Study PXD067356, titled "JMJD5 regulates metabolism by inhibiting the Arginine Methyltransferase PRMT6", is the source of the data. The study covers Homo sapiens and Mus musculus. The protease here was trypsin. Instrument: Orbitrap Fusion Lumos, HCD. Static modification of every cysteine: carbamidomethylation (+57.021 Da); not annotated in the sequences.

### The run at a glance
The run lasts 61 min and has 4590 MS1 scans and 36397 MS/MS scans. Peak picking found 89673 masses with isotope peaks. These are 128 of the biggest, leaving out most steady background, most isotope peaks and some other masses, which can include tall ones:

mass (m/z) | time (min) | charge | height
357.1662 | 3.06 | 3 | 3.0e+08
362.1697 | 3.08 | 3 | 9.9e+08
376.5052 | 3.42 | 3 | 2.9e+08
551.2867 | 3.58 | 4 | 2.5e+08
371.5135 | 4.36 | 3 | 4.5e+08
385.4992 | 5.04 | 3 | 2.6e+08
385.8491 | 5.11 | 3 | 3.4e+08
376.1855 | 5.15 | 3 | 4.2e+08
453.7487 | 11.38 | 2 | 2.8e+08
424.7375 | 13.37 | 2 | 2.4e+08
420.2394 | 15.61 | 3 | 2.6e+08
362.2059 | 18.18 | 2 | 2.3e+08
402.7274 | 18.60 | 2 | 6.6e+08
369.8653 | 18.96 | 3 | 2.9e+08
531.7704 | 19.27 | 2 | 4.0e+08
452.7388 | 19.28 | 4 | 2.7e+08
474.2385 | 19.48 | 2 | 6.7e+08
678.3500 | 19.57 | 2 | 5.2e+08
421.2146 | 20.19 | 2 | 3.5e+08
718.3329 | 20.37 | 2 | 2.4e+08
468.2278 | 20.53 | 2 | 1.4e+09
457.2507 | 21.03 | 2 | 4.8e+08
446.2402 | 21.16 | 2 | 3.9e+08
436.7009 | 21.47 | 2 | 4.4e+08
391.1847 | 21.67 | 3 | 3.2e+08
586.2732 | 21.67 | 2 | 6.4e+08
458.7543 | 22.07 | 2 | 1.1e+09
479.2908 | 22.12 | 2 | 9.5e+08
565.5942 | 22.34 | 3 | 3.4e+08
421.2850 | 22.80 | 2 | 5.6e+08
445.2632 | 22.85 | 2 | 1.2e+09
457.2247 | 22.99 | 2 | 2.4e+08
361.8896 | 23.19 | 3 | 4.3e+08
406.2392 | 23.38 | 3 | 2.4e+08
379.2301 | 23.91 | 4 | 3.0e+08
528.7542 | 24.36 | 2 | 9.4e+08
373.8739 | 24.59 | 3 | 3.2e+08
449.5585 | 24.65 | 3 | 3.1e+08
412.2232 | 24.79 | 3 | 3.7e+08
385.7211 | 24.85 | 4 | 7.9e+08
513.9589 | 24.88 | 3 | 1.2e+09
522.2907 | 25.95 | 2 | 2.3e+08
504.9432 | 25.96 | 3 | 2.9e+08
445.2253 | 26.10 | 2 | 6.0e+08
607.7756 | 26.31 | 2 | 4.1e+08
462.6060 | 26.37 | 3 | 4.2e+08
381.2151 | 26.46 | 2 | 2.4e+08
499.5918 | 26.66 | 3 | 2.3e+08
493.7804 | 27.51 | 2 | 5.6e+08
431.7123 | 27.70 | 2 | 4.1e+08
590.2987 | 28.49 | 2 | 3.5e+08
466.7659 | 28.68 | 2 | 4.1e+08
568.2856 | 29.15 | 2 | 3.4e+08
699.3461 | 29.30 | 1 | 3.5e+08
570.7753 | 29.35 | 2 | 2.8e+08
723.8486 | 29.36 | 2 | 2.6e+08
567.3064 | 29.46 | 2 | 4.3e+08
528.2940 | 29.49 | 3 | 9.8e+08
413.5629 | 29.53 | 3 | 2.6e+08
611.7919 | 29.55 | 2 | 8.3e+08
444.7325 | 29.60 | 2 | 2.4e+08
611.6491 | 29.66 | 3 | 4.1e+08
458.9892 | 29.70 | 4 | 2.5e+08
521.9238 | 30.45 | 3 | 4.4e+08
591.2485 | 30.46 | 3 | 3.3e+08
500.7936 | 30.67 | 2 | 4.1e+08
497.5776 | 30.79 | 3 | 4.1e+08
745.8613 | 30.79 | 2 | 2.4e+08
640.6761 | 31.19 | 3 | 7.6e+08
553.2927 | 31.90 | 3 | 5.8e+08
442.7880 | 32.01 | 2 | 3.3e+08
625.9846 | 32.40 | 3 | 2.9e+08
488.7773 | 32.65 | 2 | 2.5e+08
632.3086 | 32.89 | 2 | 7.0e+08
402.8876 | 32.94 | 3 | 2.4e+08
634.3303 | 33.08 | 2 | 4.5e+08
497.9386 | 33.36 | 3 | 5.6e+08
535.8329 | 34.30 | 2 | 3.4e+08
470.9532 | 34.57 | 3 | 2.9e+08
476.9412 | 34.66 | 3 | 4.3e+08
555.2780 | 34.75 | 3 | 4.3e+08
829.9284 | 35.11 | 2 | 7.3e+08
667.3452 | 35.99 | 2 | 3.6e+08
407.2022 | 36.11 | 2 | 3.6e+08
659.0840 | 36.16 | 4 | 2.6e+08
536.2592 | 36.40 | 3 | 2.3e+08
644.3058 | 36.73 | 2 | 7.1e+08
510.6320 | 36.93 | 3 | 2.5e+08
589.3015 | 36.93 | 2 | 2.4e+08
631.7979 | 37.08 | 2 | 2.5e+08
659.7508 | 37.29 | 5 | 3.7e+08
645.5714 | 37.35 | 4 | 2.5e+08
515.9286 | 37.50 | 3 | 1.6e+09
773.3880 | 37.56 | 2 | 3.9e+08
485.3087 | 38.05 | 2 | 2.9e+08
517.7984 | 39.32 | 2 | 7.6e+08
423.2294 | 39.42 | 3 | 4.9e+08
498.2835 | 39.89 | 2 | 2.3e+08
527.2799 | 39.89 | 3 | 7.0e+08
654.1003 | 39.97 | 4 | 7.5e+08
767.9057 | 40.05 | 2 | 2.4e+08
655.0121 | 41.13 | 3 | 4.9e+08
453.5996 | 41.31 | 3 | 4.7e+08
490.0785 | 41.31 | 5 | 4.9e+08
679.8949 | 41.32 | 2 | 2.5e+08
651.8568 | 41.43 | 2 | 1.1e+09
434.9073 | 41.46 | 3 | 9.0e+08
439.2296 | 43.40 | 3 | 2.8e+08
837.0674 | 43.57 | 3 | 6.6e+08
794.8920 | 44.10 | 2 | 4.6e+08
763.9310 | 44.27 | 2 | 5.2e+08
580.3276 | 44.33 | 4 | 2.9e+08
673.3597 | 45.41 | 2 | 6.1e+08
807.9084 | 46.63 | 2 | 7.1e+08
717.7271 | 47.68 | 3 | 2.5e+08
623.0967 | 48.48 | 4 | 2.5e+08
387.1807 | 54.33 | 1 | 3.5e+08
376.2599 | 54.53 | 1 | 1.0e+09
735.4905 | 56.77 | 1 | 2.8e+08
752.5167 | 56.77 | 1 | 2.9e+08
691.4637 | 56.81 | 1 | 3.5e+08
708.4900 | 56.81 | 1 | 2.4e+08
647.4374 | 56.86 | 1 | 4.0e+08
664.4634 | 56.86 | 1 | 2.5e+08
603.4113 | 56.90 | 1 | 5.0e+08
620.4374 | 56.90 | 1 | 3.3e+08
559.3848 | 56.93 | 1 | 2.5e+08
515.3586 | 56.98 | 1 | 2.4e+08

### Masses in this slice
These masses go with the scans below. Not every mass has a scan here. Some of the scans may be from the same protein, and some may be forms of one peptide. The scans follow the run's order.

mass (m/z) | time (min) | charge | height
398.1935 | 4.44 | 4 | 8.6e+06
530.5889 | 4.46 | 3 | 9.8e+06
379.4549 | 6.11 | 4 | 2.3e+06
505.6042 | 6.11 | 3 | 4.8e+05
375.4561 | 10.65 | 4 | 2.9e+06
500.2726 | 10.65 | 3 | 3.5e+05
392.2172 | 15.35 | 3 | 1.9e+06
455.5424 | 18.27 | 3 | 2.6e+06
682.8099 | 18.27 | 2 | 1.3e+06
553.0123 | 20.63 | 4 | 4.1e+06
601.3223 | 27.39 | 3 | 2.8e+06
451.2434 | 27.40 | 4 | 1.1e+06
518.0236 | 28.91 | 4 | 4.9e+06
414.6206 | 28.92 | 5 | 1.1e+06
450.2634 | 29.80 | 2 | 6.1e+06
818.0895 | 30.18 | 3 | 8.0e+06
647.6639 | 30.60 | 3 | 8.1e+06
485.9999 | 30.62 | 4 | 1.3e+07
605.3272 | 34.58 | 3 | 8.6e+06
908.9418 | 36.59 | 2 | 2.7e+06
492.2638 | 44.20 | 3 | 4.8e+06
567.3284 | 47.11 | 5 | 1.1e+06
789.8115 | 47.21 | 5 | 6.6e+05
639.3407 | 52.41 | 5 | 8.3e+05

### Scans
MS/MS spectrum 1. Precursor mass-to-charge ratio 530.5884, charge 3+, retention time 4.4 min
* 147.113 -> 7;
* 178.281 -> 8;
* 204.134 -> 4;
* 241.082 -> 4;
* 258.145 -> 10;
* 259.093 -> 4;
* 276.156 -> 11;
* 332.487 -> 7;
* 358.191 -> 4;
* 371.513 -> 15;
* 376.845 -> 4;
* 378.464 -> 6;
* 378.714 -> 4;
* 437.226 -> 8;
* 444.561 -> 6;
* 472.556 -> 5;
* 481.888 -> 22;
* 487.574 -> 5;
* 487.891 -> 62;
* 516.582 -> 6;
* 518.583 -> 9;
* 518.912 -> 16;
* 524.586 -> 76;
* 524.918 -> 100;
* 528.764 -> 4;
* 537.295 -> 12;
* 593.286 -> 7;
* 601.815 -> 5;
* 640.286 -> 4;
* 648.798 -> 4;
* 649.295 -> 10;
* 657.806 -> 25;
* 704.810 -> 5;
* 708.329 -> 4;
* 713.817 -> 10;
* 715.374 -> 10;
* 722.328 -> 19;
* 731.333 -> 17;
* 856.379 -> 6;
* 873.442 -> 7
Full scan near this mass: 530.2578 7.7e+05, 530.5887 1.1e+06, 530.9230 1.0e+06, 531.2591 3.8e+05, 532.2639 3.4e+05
Peptide: EEEERRRAEEEK
Probability correct: 99%
Peak assignments: 524.918 prec-NH3+++, 524.586 prec-H2O+++, 657.806 b10++, 722.328 b11++, 537.295 y8++, 276.156 y2, 649.295 b10-NH3++, 258.145 y2-H2O, 713.817 b11-NH3++, 147.113 y1, 593.286 b9++, 444.561 y10+++, 487.574 y11+++, 601.815 y9++, 241.082 b2-H2O, 648.798 b10-H2O++, 528.764 b8++, 259.093 b2

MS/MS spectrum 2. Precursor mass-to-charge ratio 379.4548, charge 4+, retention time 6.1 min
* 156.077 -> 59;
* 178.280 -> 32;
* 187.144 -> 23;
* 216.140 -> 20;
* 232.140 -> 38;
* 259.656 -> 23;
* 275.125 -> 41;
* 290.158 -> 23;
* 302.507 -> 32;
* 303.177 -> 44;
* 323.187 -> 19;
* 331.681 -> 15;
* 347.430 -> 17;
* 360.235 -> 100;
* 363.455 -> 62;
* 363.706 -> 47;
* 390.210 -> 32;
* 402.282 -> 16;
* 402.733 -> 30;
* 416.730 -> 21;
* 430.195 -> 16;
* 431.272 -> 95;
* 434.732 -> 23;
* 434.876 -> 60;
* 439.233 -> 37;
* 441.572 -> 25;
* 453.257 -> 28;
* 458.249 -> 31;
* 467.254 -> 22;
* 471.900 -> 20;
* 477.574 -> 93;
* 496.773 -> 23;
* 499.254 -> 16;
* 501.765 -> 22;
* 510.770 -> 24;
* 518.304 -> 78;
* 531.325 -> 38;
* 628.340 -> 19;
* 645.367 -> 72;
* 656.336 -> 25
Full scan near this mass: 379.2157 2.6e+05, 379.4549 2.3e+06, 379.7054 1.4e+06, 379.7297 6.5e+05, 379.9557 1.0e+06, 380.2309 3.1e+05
Peptide: HREM(ox)RGLTSAGRK
Probability correct: 90%
Peak assignments: 360.235 y3, 431.272 y4, 518.304 y5, 363.455 prec-CH4SO++++, 363.706 prec-CH4SO++++ isotope, 259.656 y5++, 216.140 y4++, 499.254 b8++

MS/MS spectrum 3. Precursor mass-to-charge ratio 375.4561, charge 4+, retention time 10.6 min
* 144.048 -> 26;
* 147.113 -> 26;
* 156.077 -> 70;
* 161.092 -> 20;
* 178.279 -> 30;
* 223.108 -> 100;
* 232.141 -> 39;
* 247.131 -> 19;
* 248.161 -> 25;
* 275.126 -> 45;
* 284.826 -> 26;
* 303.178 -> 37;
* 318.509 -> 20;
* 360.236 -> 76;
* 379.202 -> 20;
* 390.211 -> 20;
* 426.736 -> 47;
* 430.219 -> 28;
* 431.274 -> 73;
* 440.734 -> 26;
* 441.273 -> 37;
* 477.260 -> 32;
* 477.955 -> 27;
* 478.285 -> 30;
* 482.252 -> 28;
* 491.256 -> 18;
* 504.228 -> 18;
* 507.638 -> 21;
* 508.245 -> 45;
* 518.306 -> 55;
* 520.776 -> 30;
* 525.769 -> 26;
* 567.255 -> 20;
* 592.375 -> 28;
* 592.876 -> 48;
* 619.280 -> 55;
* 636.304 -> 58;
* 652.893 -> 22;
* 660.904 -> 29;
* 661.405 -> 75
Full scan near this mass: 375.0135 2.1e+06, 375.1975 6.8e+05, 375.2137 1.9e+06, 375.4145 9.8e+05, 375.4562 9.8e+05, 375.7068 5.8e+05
Against scan 2, the neutral mass is about 15.99 Da lighter. The peaks in common include that scan's y3, y4 and y5. Shifted by that mass, divided by the ion's charge: scan 2's b8++ to 491.256.
Peptide: HREMRGLTSAGRK
Probability correct: 90%
Peak assignments: 360.236 y3, 431.274 y4, 518.306 y5, 482.252 b8-H2O++, 440.734 b7++, 147.113 y1, 525.769 b9-H2O++, 491.256 b8++

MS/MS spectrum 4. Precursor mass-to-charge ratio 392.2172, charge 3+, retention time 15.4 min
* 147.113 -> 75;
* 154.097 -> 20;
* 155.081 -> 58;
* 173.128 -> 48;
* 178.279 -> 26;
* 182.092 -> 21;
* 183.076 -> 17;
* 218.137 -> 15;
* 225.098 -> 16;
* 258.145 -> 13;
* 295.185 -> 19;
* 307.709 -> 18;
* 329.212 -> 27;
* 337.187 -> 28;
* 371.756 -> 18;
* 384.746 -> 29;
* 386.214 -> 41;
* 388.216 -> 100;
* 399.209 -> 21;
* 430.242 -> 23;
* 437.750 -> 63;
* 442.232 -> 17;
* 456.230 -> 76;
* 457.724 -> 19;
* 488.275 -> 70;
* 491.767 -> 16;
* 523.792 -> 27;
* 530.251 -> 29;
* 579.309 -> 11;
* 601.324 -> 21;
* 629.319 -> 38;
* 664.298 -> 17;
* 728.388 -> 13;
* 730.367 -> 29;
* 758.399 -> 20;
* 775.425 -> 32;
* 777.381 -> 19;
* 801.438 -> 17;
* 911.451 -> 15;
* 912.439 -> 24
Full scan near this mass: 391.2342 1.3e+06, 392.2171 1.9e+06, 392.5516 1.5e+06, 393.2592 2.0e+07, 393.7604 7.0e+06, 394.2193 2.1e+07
Peptide: QATVMRQNVK
Probability correct: 99%
Peak assignments: 388.216 y6++, 456.230 b8-H2O++, 147.113 y1, 437.750 y7++, 386.214 prec-H2O+++, 775.425 y6, 530.251 int MRQN, 523.792 y9++, 912.439 b8-NH3, 399.209 b7-H2O++, 182.092 b2-H2O, 758.399 y6-NH3, 183.076 b2-NH3, 911.451 b8-H2O

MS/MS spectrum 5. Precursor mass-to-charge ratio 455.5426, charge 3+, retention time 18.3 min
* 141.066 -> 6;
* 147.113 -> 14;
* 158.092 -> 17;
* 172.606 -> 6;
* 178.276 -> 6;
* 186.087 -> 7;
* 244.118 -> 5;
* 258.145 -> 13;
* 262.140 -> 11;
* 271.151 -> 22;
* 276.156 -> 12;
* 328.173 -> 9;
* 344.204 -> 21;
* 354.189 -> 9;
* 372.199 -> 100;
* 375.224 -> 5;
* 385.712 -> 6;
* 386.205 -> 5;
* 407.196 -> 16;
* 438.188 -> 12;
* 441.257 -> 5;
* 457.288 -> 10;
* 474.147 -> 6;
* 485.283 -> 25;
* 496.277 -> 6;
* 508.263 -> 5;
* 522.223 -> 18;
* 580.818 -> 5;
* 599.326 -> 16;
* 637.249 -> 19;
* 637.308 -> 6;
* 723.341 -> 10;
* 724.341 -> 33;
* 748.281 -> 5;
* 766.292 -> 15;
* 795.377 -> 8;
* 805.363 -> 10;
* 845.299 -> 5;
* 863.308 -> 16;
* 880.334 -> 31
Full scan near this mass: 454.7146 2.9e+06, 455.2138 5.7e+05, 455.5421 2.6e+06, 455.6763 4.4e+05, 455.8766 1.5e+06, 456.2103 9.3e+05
Peptide: RNTLNEDDMEK
Probability correct: 99%
Peak assignments: 372.199 b3, 880.334 y7, 485.283 b4, 271.151 b2, 344.204 a3, 637.249 y5, 522.223 y4, 863.308 y7-NH3, 599.326 b5, 407.196 y3, 766.292 y6, 147.113 y1, 258.145 y2-H2O, 276.156 y2, 457.288 a4, 354.189 b3-H2O, 474.147 int NEDD, 748.281 y6-H2O

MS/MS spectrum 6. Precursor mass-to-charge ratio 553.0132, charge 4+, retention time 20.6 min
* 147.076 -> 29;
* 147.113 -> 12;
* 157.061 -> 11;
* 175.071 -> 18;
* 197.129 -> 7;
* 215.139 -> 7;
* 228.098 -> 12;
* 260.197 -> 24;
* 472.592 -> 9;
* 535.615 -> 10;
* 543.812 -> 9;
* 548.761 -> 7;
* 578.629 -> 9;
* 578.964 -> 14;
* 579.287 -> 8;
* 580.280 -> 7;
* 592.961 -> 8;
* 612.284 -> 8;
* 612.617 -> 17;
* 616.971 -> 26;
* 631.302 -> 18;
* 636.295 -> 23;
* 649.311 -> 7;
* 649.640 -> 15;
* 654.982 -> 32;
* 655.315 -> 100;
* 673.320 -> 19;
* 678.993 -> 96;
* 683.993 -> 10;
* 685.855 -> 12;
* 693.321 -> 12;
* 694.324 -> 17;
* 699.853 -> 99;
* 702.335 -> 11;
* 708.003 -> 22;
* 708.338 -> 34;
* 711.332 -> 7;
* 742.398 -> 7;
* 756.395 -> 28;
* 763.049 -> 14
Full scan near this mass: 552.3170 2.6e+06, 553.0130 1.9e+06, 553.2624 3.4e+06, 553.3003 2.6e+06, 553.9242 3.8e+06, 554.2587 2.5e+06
Peptide: no confident match

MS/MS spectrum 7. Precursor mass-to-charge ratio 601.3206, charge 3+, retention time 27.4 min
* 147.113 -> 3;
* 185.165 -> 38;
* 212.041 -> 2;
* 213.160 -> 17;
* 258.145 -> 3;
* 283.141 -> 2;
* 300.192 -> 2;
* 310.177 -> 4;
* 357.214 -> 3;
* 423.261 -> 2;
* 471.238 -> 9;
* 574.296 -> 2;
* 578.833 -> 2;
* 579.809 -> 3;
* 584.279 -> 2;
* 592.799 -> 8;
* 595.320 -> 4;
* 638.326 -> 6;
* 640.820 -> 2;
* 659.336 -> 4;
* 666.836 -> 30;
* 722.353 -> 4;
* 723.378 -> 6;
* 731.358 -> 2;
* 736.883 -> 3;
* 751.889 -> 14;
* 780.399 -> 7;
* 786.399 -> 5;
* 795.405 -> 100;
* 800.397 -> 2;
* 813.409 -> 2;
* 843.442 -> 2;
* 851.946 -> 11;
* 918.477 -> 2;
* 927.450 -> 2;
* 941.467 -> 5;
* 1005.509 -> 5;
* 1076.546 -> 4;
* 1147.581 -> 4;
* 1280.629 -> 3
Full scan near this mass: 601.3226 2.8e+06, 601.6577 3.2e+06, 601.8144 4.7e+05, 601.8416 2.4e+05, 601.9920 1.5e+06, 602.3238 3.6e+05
Peptide: VLSGLGGAAASSHRDIYK
Probability correct: 90%
Peak assignments: 795.405 y16++, 185.165 a2, 666.836 y13++, 213.160 b2, 751.889 y15++, 851.946 y17++, 723.378 y14++, 638.326 y12++, 1005.509 y8, 786.399 y16-H2O++, 310.177 y2, 1076.546 y9, 595.320 prec-H2O+++, 1147.581 y10, 258.145 int LSG, 147.113 y1, 357.214 b4, 918.477 y7, 423.261 y3, 574.296 y10++, 300.192 b3

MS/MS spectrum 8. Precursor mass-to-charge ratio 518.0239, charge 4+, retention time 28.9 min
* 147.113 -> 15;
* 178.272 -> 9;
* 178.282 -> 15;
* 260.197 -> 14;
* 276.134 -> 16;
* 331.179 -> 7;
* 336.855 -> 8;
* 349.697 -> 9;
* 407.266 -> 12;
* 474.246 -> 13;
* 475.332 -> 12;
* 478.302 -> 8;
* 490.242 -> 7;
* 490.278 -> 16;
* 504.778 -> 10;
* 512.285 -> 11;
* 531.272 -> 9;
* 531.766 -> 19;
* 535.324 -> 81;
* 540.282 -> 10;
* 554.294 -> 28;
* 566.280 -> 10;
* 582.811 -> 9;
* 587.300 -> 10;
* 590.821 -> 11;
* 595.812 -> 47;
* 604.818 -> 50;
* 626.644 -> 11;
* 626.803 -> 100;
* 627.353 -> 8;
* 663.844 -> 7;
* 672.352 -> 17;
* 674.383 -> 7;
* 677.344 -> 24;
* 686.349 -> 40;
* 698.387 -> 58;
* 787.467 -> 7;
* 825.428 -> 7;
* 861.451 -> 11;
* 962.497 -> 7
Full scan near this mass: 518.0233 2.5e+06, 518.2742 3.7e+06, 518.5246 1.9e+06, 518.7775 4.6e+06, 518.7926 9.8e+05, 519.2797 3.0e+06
Peptide: KYSHHRNIATYYGAFIK
Probability correct: 99%
Peak assignments: 535.324 y5, 698.387 y6, 604.818 b10++, 595.812 b10-H2O++, 686.349 b11++, 554.294 b9++, 677.344 b11-H2O++, 276.134 int GAF, 147.113 y1, 260.197 y2, 407.266 y3, 861.451 y7, 349.697 y6++, 478.302 y4, 962.497 y8

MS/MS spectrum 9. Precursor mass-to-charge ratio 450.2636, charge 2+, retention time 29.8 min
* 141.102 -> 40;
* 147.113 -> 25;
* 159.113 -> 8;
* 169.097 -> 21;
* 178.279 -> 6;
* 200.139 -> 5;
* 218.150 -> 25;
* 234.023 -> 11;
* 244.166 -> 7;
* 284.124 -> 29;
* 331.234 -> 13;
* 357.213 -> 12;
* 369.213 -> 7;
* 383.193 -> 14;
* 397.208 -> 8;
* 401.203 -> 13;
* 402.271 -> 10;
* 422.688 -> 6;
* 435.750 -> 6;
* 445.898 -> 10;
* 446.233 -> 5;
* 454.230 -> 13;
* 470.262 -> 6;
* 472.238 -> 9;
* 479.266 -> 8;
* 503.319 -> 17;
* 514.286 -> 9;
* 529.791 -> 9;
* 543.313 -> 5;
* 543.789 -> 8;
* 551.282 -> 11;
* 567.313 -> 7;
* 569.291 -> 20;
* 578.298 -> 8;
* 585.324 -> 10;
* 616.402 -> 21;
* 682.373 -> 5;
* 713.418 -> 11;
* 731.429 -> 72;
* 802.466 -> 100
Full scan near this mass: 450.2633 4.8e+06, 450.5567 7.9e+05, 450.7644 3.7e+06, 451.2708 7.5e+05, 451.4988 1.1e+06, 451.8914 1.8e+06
Peptide: PADLTALAK
Probability correct: 99%
Peak assignments: 802.466 y8, 731.429 y7, 141.102 a2, 284.124 b3, 147.113 y1, 218.150 y2, 169.097 b2, 616.402 y6, 569.291 b6, 503.319 y5, 401.203 int ADLT, 331.234 y3, 357.213 y7-H2O++, 551.282 b6-H2O, 713.418 y7-H2O, 402.271 y4, 397.208 b4, 369.213 a4, 682.373 b7, 200.139 y2-H2O

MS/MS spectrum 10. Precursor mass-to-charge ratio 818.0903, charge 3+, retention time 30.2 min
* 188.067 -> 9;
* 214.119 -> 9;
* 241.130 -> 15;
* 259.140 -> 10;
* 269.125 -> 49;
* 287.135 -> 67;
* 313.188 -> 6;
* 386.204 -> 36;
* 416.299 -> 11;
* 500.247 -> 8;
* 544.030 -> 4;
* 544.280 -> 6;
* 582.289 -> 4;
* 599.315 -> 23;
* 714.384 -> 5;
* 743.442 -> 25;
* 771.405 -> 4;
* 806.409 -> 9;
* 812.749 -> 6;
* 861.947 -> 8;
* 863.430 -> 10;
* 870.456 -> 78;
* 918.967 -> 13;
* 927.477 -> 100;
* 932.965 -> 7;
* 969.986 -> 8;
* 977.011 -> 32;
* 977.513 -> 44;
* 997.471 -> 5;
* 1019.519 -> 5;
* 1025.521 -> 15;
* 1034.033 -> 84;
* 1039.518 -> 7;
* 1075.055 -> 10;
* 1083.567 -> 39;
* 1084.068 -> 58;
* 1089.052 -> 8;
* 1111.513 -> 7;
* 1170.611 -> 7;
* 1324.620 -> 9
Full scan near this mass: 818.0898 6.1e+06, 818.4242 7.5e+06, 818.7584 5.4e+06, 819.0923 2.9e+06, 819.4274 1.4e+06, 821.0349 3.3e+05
Peptide: (carb)-GSVVNVNPTNTRPQSDTPEIRK
Probability correct: 85%
Runners-up: something else 15%
Peak assignments: 927.477 y16++, 1034.033 y18++, 870.456 y15++, 287.135 b3, 1084.068 y19++ isotope, 269.125 b3-H2O, 977.513 y17++ isotope, 1083.567 y19++, 386.204 b4, 977.011 y17++, 743.442 y6, 599.315 b6, 918.967 y16-NH3++, 416.299 y3, 1075.055 y19-NH3++, 259.140 a3, 188.067 b2, 214.119 int VN, 500.247 b5, 861.947 y15-NH3++, 1170.611 y10, 313.188 y5-NH3++, 714.384 y12++, 582.289 b6-NH3, 771.405 y13++

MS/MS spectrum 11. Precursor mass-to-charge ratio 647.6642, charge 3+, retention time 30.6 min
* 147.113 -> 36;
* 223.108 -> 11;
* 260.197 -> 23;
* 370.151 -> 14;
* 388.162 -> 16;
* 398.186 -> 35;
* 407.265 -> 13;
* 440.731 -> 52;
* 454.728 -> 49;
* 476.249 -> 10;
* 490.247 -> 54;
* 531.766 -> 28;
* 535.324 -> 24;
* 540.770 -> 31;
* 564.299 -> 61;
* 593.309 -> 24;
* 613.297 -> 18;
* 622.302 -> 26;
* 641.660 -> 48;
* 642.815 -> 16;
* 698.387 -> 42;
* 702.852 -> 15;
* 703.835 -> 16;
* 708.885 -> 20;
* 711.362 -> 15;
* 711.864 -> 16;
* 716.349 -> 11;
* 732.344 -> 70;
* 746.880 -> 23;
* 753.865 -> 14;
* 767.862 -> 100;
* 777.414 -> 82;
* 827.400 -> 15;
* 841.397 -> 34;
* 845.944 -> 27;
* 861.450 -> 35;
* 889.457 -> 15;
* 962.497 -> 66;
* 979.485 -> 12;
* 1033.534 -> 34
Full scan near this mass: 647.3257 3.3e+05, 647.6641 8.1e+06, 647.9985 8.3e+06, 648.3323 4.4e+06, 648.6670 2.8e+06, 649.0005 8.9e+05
Relative to scan 8, this peptide measures about 128.10 Da lighter. The peaks in common include that scan's y1, y2, y3, y5, y6, y7 and y8. Shifted by that mass, divided by the ion's charge: that scan's b9++ to 490.247 (b8++ here), b10++ to 540.770 (b9++ here), b11++ to 622.302 (b10++ here).
Peptide: YSHHRNIATYYGAFIK
Probability correct: 99%
Peak assignments: 767.862 b13++, 777.414 y13++, 732.344 b12++, 962.497 y8, 564.299 y14+++, 490.247 b8++, 454.728 b7++, 641.660 prec-H2O+++, 698.387 y6, 147.113 y1, 861.450 y7, 398.186 b6++, 1033.534 y9, 841.397 b14++, 540.770 b9++, 531.766 b9-H2O++, 845.944 y14++, 622.302 b10++, 535.324 y5, 593.309 y15+++, 260.197 y2, 708.885 y12++, 613.297 b10-H2O++, 703.835 b11++, 388.162 b3, 889.457 y15++, 370.151 b3-H2O, 407.265 y3, 979.485 b8, 223.108 a2

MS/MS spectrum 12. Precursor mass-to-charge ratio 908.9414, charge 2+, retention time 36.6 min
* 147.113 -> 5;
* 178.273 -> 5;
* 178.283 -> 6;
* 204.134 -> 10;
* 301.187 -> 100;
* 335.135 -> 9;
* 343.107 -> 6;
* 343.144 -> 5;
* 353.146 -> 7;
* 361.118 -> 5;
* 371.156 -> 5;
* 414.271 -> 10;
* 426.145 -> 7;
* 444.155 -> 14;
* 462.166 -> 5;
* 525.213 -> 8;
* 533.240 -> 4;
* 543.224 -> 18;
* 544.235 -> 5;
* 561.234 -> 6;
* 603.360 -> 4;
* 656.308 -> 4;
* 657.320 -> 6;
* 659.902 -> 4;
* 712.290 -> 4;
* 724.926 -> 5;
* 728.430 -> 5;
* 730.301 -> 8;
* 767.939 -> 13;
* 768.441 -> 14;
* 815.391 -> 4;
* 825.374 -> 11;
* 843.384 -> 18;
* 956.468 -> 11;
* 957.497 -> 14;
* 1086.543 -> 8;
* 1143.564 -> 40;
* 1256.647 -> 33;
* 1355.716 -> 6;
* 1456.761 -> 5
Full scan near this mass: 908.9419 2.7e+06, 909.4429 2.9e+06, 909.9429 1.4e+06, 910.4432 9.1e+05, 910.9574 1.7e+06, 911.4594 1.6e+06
Peptide: EACTVLGEGGDSGGLIPGK
Probability correct: 99%
Peak assignments: 301.187 y3, 1143.564 y13, 1256.647 y14, 543.224 b5-H2O, 444.155 b4-H2O, 957.497 y11, 414.271 y4, 204.134 y2, 1086.543 y12, 561.234 b5, 1355.716 y15, 343.107 b3-H2O, 462.166 b4, 361.118 b3, 147.113 y1, 1456.761 y16, 728.430 y8, 533.240 a5, 656.308 b6-H2O

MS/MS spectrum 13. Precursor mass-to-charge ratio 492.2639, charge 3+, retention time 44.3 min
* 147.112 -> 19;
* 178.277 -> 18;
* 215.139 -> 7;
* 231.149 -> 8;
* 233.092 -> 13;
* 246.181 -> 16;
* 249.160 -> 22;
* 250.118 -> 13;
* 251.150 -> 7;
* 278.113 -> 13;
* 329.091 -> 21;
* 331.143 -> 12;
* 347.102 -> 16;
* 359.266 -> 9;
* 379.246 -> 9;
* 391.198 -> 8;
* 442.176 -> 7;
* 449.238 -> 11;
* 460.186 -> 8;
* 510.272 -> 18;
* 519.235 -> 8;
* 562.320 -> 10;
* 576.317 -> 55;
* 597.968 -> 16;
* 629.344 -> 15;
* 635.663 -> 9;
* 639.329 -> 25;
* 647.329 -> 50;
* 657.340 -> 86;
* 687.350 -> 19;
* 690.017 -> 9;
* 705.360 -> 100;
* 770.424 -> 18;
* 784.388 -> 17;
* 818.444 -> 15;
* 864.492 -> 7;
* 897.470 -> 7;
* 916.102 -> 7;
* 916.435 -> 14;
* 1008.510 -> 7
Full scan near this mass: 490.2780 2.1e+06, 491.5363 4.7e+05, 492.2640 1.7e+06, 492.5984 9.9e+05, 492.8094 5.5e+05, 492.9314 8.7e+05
Peptide: KFFSFIEGCLVK
Probability correct: 99%
Peak assignments: 705.360 y6, 657.340 b5, 576.317 y5, 639.329 b5-H2O, 329.091 int EGC-H2O, 687.350 y6-H2O, 147.112 y1, 510.272 b4, 770.424 b6, 246.181 y2, 347.102 int EGC, 818.444 y7, 629.344 a5, 331.143 int GCL, 359.266 y3, 460.186 int IEGC

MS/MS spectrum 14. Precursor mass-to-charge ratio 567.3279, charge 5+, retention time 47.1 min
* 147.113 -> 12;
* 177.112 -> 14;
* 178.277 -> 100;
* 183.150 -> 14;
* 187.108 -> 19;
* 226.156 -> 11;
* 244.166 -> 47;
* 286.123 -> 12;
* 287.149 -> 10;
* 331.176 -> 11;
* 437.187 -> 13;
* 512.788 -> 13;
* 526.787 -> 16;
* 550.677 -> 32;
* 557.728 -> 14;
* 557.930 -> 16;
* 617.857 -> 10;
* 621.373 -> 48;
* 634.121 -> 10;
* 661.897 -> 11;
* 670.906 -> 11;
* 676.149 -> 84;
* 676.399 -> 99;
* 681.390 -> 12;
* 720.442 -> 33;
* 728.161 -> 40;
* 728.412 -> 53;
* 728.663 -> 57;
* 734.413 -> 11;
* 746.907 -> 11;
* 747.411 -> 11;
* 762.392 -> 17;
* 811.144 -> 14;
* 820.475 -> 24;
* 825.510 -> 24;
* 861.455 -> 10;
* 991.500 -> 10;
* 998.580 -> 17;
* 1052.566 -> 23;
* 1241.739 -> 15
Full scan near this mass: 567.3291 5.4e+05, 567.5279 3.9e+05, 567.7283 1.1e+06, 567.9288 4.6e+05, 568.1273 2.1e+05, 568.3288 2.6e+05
Peptide: MGITPLRNYHPIVVPGLGRSLGFLPK
Probability correct: 60%
Runners-up: something else 40%
Peak assignments: 621.373 y12++, 244.166 y2, 720.442 y14++, 550.677 y16+++, 825.510 y16++, 1241.739 y12, 147.113 y1, 670.906 y13++, 747.411 b13++ isotope, 226.156 y2-H2O, 661.897 y13-H2O++, 746.907 b13++

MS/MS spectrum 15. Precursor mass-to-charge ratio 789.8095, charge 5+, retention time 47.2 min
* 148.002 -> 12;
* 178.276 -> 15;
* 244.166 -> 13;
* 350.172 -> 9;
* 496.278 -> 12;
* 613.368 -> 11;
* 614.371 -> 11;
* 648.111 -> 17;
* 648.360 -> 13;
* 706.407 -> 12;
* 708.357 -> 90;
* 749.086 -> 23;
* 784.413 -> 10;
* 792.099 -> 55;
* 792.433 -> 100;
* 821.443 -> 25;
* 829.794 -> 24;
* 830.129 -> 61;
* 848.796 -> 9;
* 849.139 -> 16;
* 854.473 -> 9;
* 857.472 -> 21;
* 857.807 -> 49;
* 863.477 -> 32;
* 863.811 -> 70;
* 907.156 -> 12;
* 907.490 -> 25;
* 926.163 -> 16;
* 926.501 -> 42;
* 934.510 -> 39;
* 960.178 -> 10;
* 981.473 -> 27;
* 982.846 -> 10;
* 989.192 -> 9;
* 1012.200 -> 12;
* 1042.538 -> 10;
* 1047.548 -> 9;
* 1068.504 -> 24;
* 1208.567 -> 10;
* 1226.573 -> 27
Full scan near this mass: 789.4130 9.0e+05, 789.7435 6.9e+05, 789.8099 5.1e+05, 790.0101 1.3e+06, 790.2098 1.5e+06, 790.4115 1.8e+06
Peptide: FQLRCTPVPARLRPAAAPLEELTMGTSCLPDTFTK
Probability correct: 90%
Peak assignments: 792.433 b21+++ isotope, 708.357 y6, 863.811 b23+++ isotope, 830.129 b22+++ isotope, 792.099 b21+++, 926.501 b25+++ isotope, 863.477 b23+++, 1226.573 y11, 981.473 y8, 907.490 b24+++ isotope, 821.443 y7, 829.794 b22+++, 1068.504 y9, 749.086 b20+++, 926.163 b25+++, 907.156 b24+++, 496.278 y4, 1208.567 y11-H2O, 350.172 int TFT

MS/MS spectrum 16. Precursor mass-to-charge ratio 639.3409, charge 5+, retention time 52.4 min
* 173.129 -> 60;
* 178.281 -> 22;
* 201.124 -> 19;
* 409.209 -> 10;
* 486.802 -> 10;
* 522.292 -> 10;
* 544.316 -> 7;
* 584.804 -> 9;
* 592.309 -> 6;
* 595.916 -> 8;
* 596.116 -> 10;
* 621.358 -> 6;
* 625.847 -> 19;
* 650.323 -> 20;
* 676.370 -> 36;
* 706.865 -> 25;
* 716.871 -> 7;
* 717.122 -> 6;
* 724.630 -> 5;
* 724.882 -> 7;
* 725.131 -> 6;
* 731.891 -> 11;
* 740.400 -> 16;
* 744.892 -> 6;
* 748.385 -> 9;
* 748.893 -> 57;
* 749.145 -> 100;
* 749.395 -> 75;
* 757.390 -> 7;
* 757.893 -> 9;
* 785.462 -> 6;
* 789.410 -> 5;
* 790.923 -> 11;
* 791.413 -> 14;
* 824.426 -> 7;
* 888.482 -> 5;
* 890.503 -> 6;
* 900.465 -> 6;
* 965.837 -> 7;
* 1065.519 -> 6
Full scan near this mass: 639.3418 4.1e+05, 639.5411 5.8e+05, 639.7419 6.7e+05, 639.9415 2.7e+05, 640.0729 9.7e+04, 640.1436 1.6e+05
Peptide: TVPPVDIVFERDMLTQTYDLIERRGTK
Probability correct: 90%
Peak assignments: 173.129 a2, 676.370 y11++, 625.847 y10++, 201.124 b2, 740.400 y12++, 791.413 y19+++, 731.891 y12-NH3++, 790.923 y13++, 409.209 int PPVD, 486.802 y8++, 522.292 int PPVDI, 965.837 y24+++, 824.426 y20+++, 544.316 y9++, 900.465 y22+++, 621.358 int PPVDIV

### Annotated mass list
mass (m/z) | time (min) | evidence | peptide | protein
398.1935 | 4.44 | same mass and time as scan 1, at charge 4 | EEEERRRAEEEK | MAP4K4
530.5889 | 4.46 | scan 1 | EEEERRRAEEEK | MAP4K4
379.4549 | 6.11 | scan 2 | HREM(ox)RGLTSAGRK | RPL15
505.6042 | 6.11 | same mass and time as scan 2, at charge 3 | HREM(ox)RGLTSAGRK | RPL15
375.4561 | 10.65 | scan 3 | HREMRGLTSAGRK | RPL15
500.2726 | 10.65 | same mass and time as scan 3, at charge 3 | HREMRGLTSAGRK | RPL15
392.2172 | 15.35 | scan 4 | QATVMRQNVK | HEATR5B
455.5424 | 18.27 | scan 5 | RNTLNEDDMEK | HEATR5B
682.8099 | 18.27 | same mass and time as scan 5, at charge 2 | RNTLNEDDMEK | HEATR5B
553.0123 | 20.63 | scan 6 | unknown | -
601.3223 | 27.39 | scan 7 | VLSGLGGAAASSHRDIYK | HEATR5B
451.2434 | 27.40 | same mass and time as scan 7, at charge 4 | VLSGLGGAAASSHRDIYK | HEATR5B
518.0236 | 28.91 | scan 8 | KYSHHRNIATYYGAFIK | MAP4K4 (or a close relative)
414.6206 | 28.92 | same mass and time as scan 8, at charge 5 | KYSHHRNIATYYGAFIK | MAP4K4 (or a close relative)
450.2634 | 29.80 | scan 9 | PADLTALAK | MAP4K4 (or a close relative)
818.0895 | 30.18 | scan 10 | (carb)-GSVVNVNPTNTRPQSDTPEIRK | MAP4K4
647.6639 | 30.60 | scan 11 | YSHHRNIATYYGAFIK | MAP4K4 (or a close relative)
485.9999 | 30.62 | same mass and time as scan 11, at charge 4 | YSHHRNIATYYGAFIK | MAP4K4 (or a close relative)
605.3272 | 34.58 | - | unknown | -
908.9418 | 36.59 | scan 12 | EACTVLGEGGDSGGLIPGK | HEATR5B
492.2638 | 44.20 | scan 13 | KFFSFIEGCLVK | MAP4K4
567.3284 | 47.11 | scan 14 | MGITPLRNYHPIVVPGLGRSLGFLPK (uncertain) | GTF3C1, if the peptide is right
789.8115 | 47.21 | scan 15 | FQLRCTPVPARLRPAAAPLEELTMGTSCLPDTFTK | GTF3C1
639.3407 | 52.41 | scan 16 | TVPPVDIVFERDMLTQTYDLIERRGTK | GTF3C1

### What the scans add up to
- Scans 1, 8, 9, 10, 11 and 13: 6 peptides of Mitogen-activated protein kinase kinase kinase kinase 4 (MAP4K4, O95819). These scans cover residues 75-91, 261-272, 447-458, 739-747 and 899-920 of its 1239 residues. 3 of the peptides could also come from a close relative.
- Scans 4, 5, 7 and 12: 4 peptides of HEAT repeat-containing protein 5B (HEATR5B, Q9P2D3). These scans cover residues 163-180, 254-263 and 1680-1709 of its 2071 residues.
- Scans 15 and 16: 2 peptides of General transcription factor 3C polypeptide 1 (GTF3C1, Q12789). These scans cover residues 356-382 and 1677-1711 of its 2109 residues. Scan 14 may belong here too.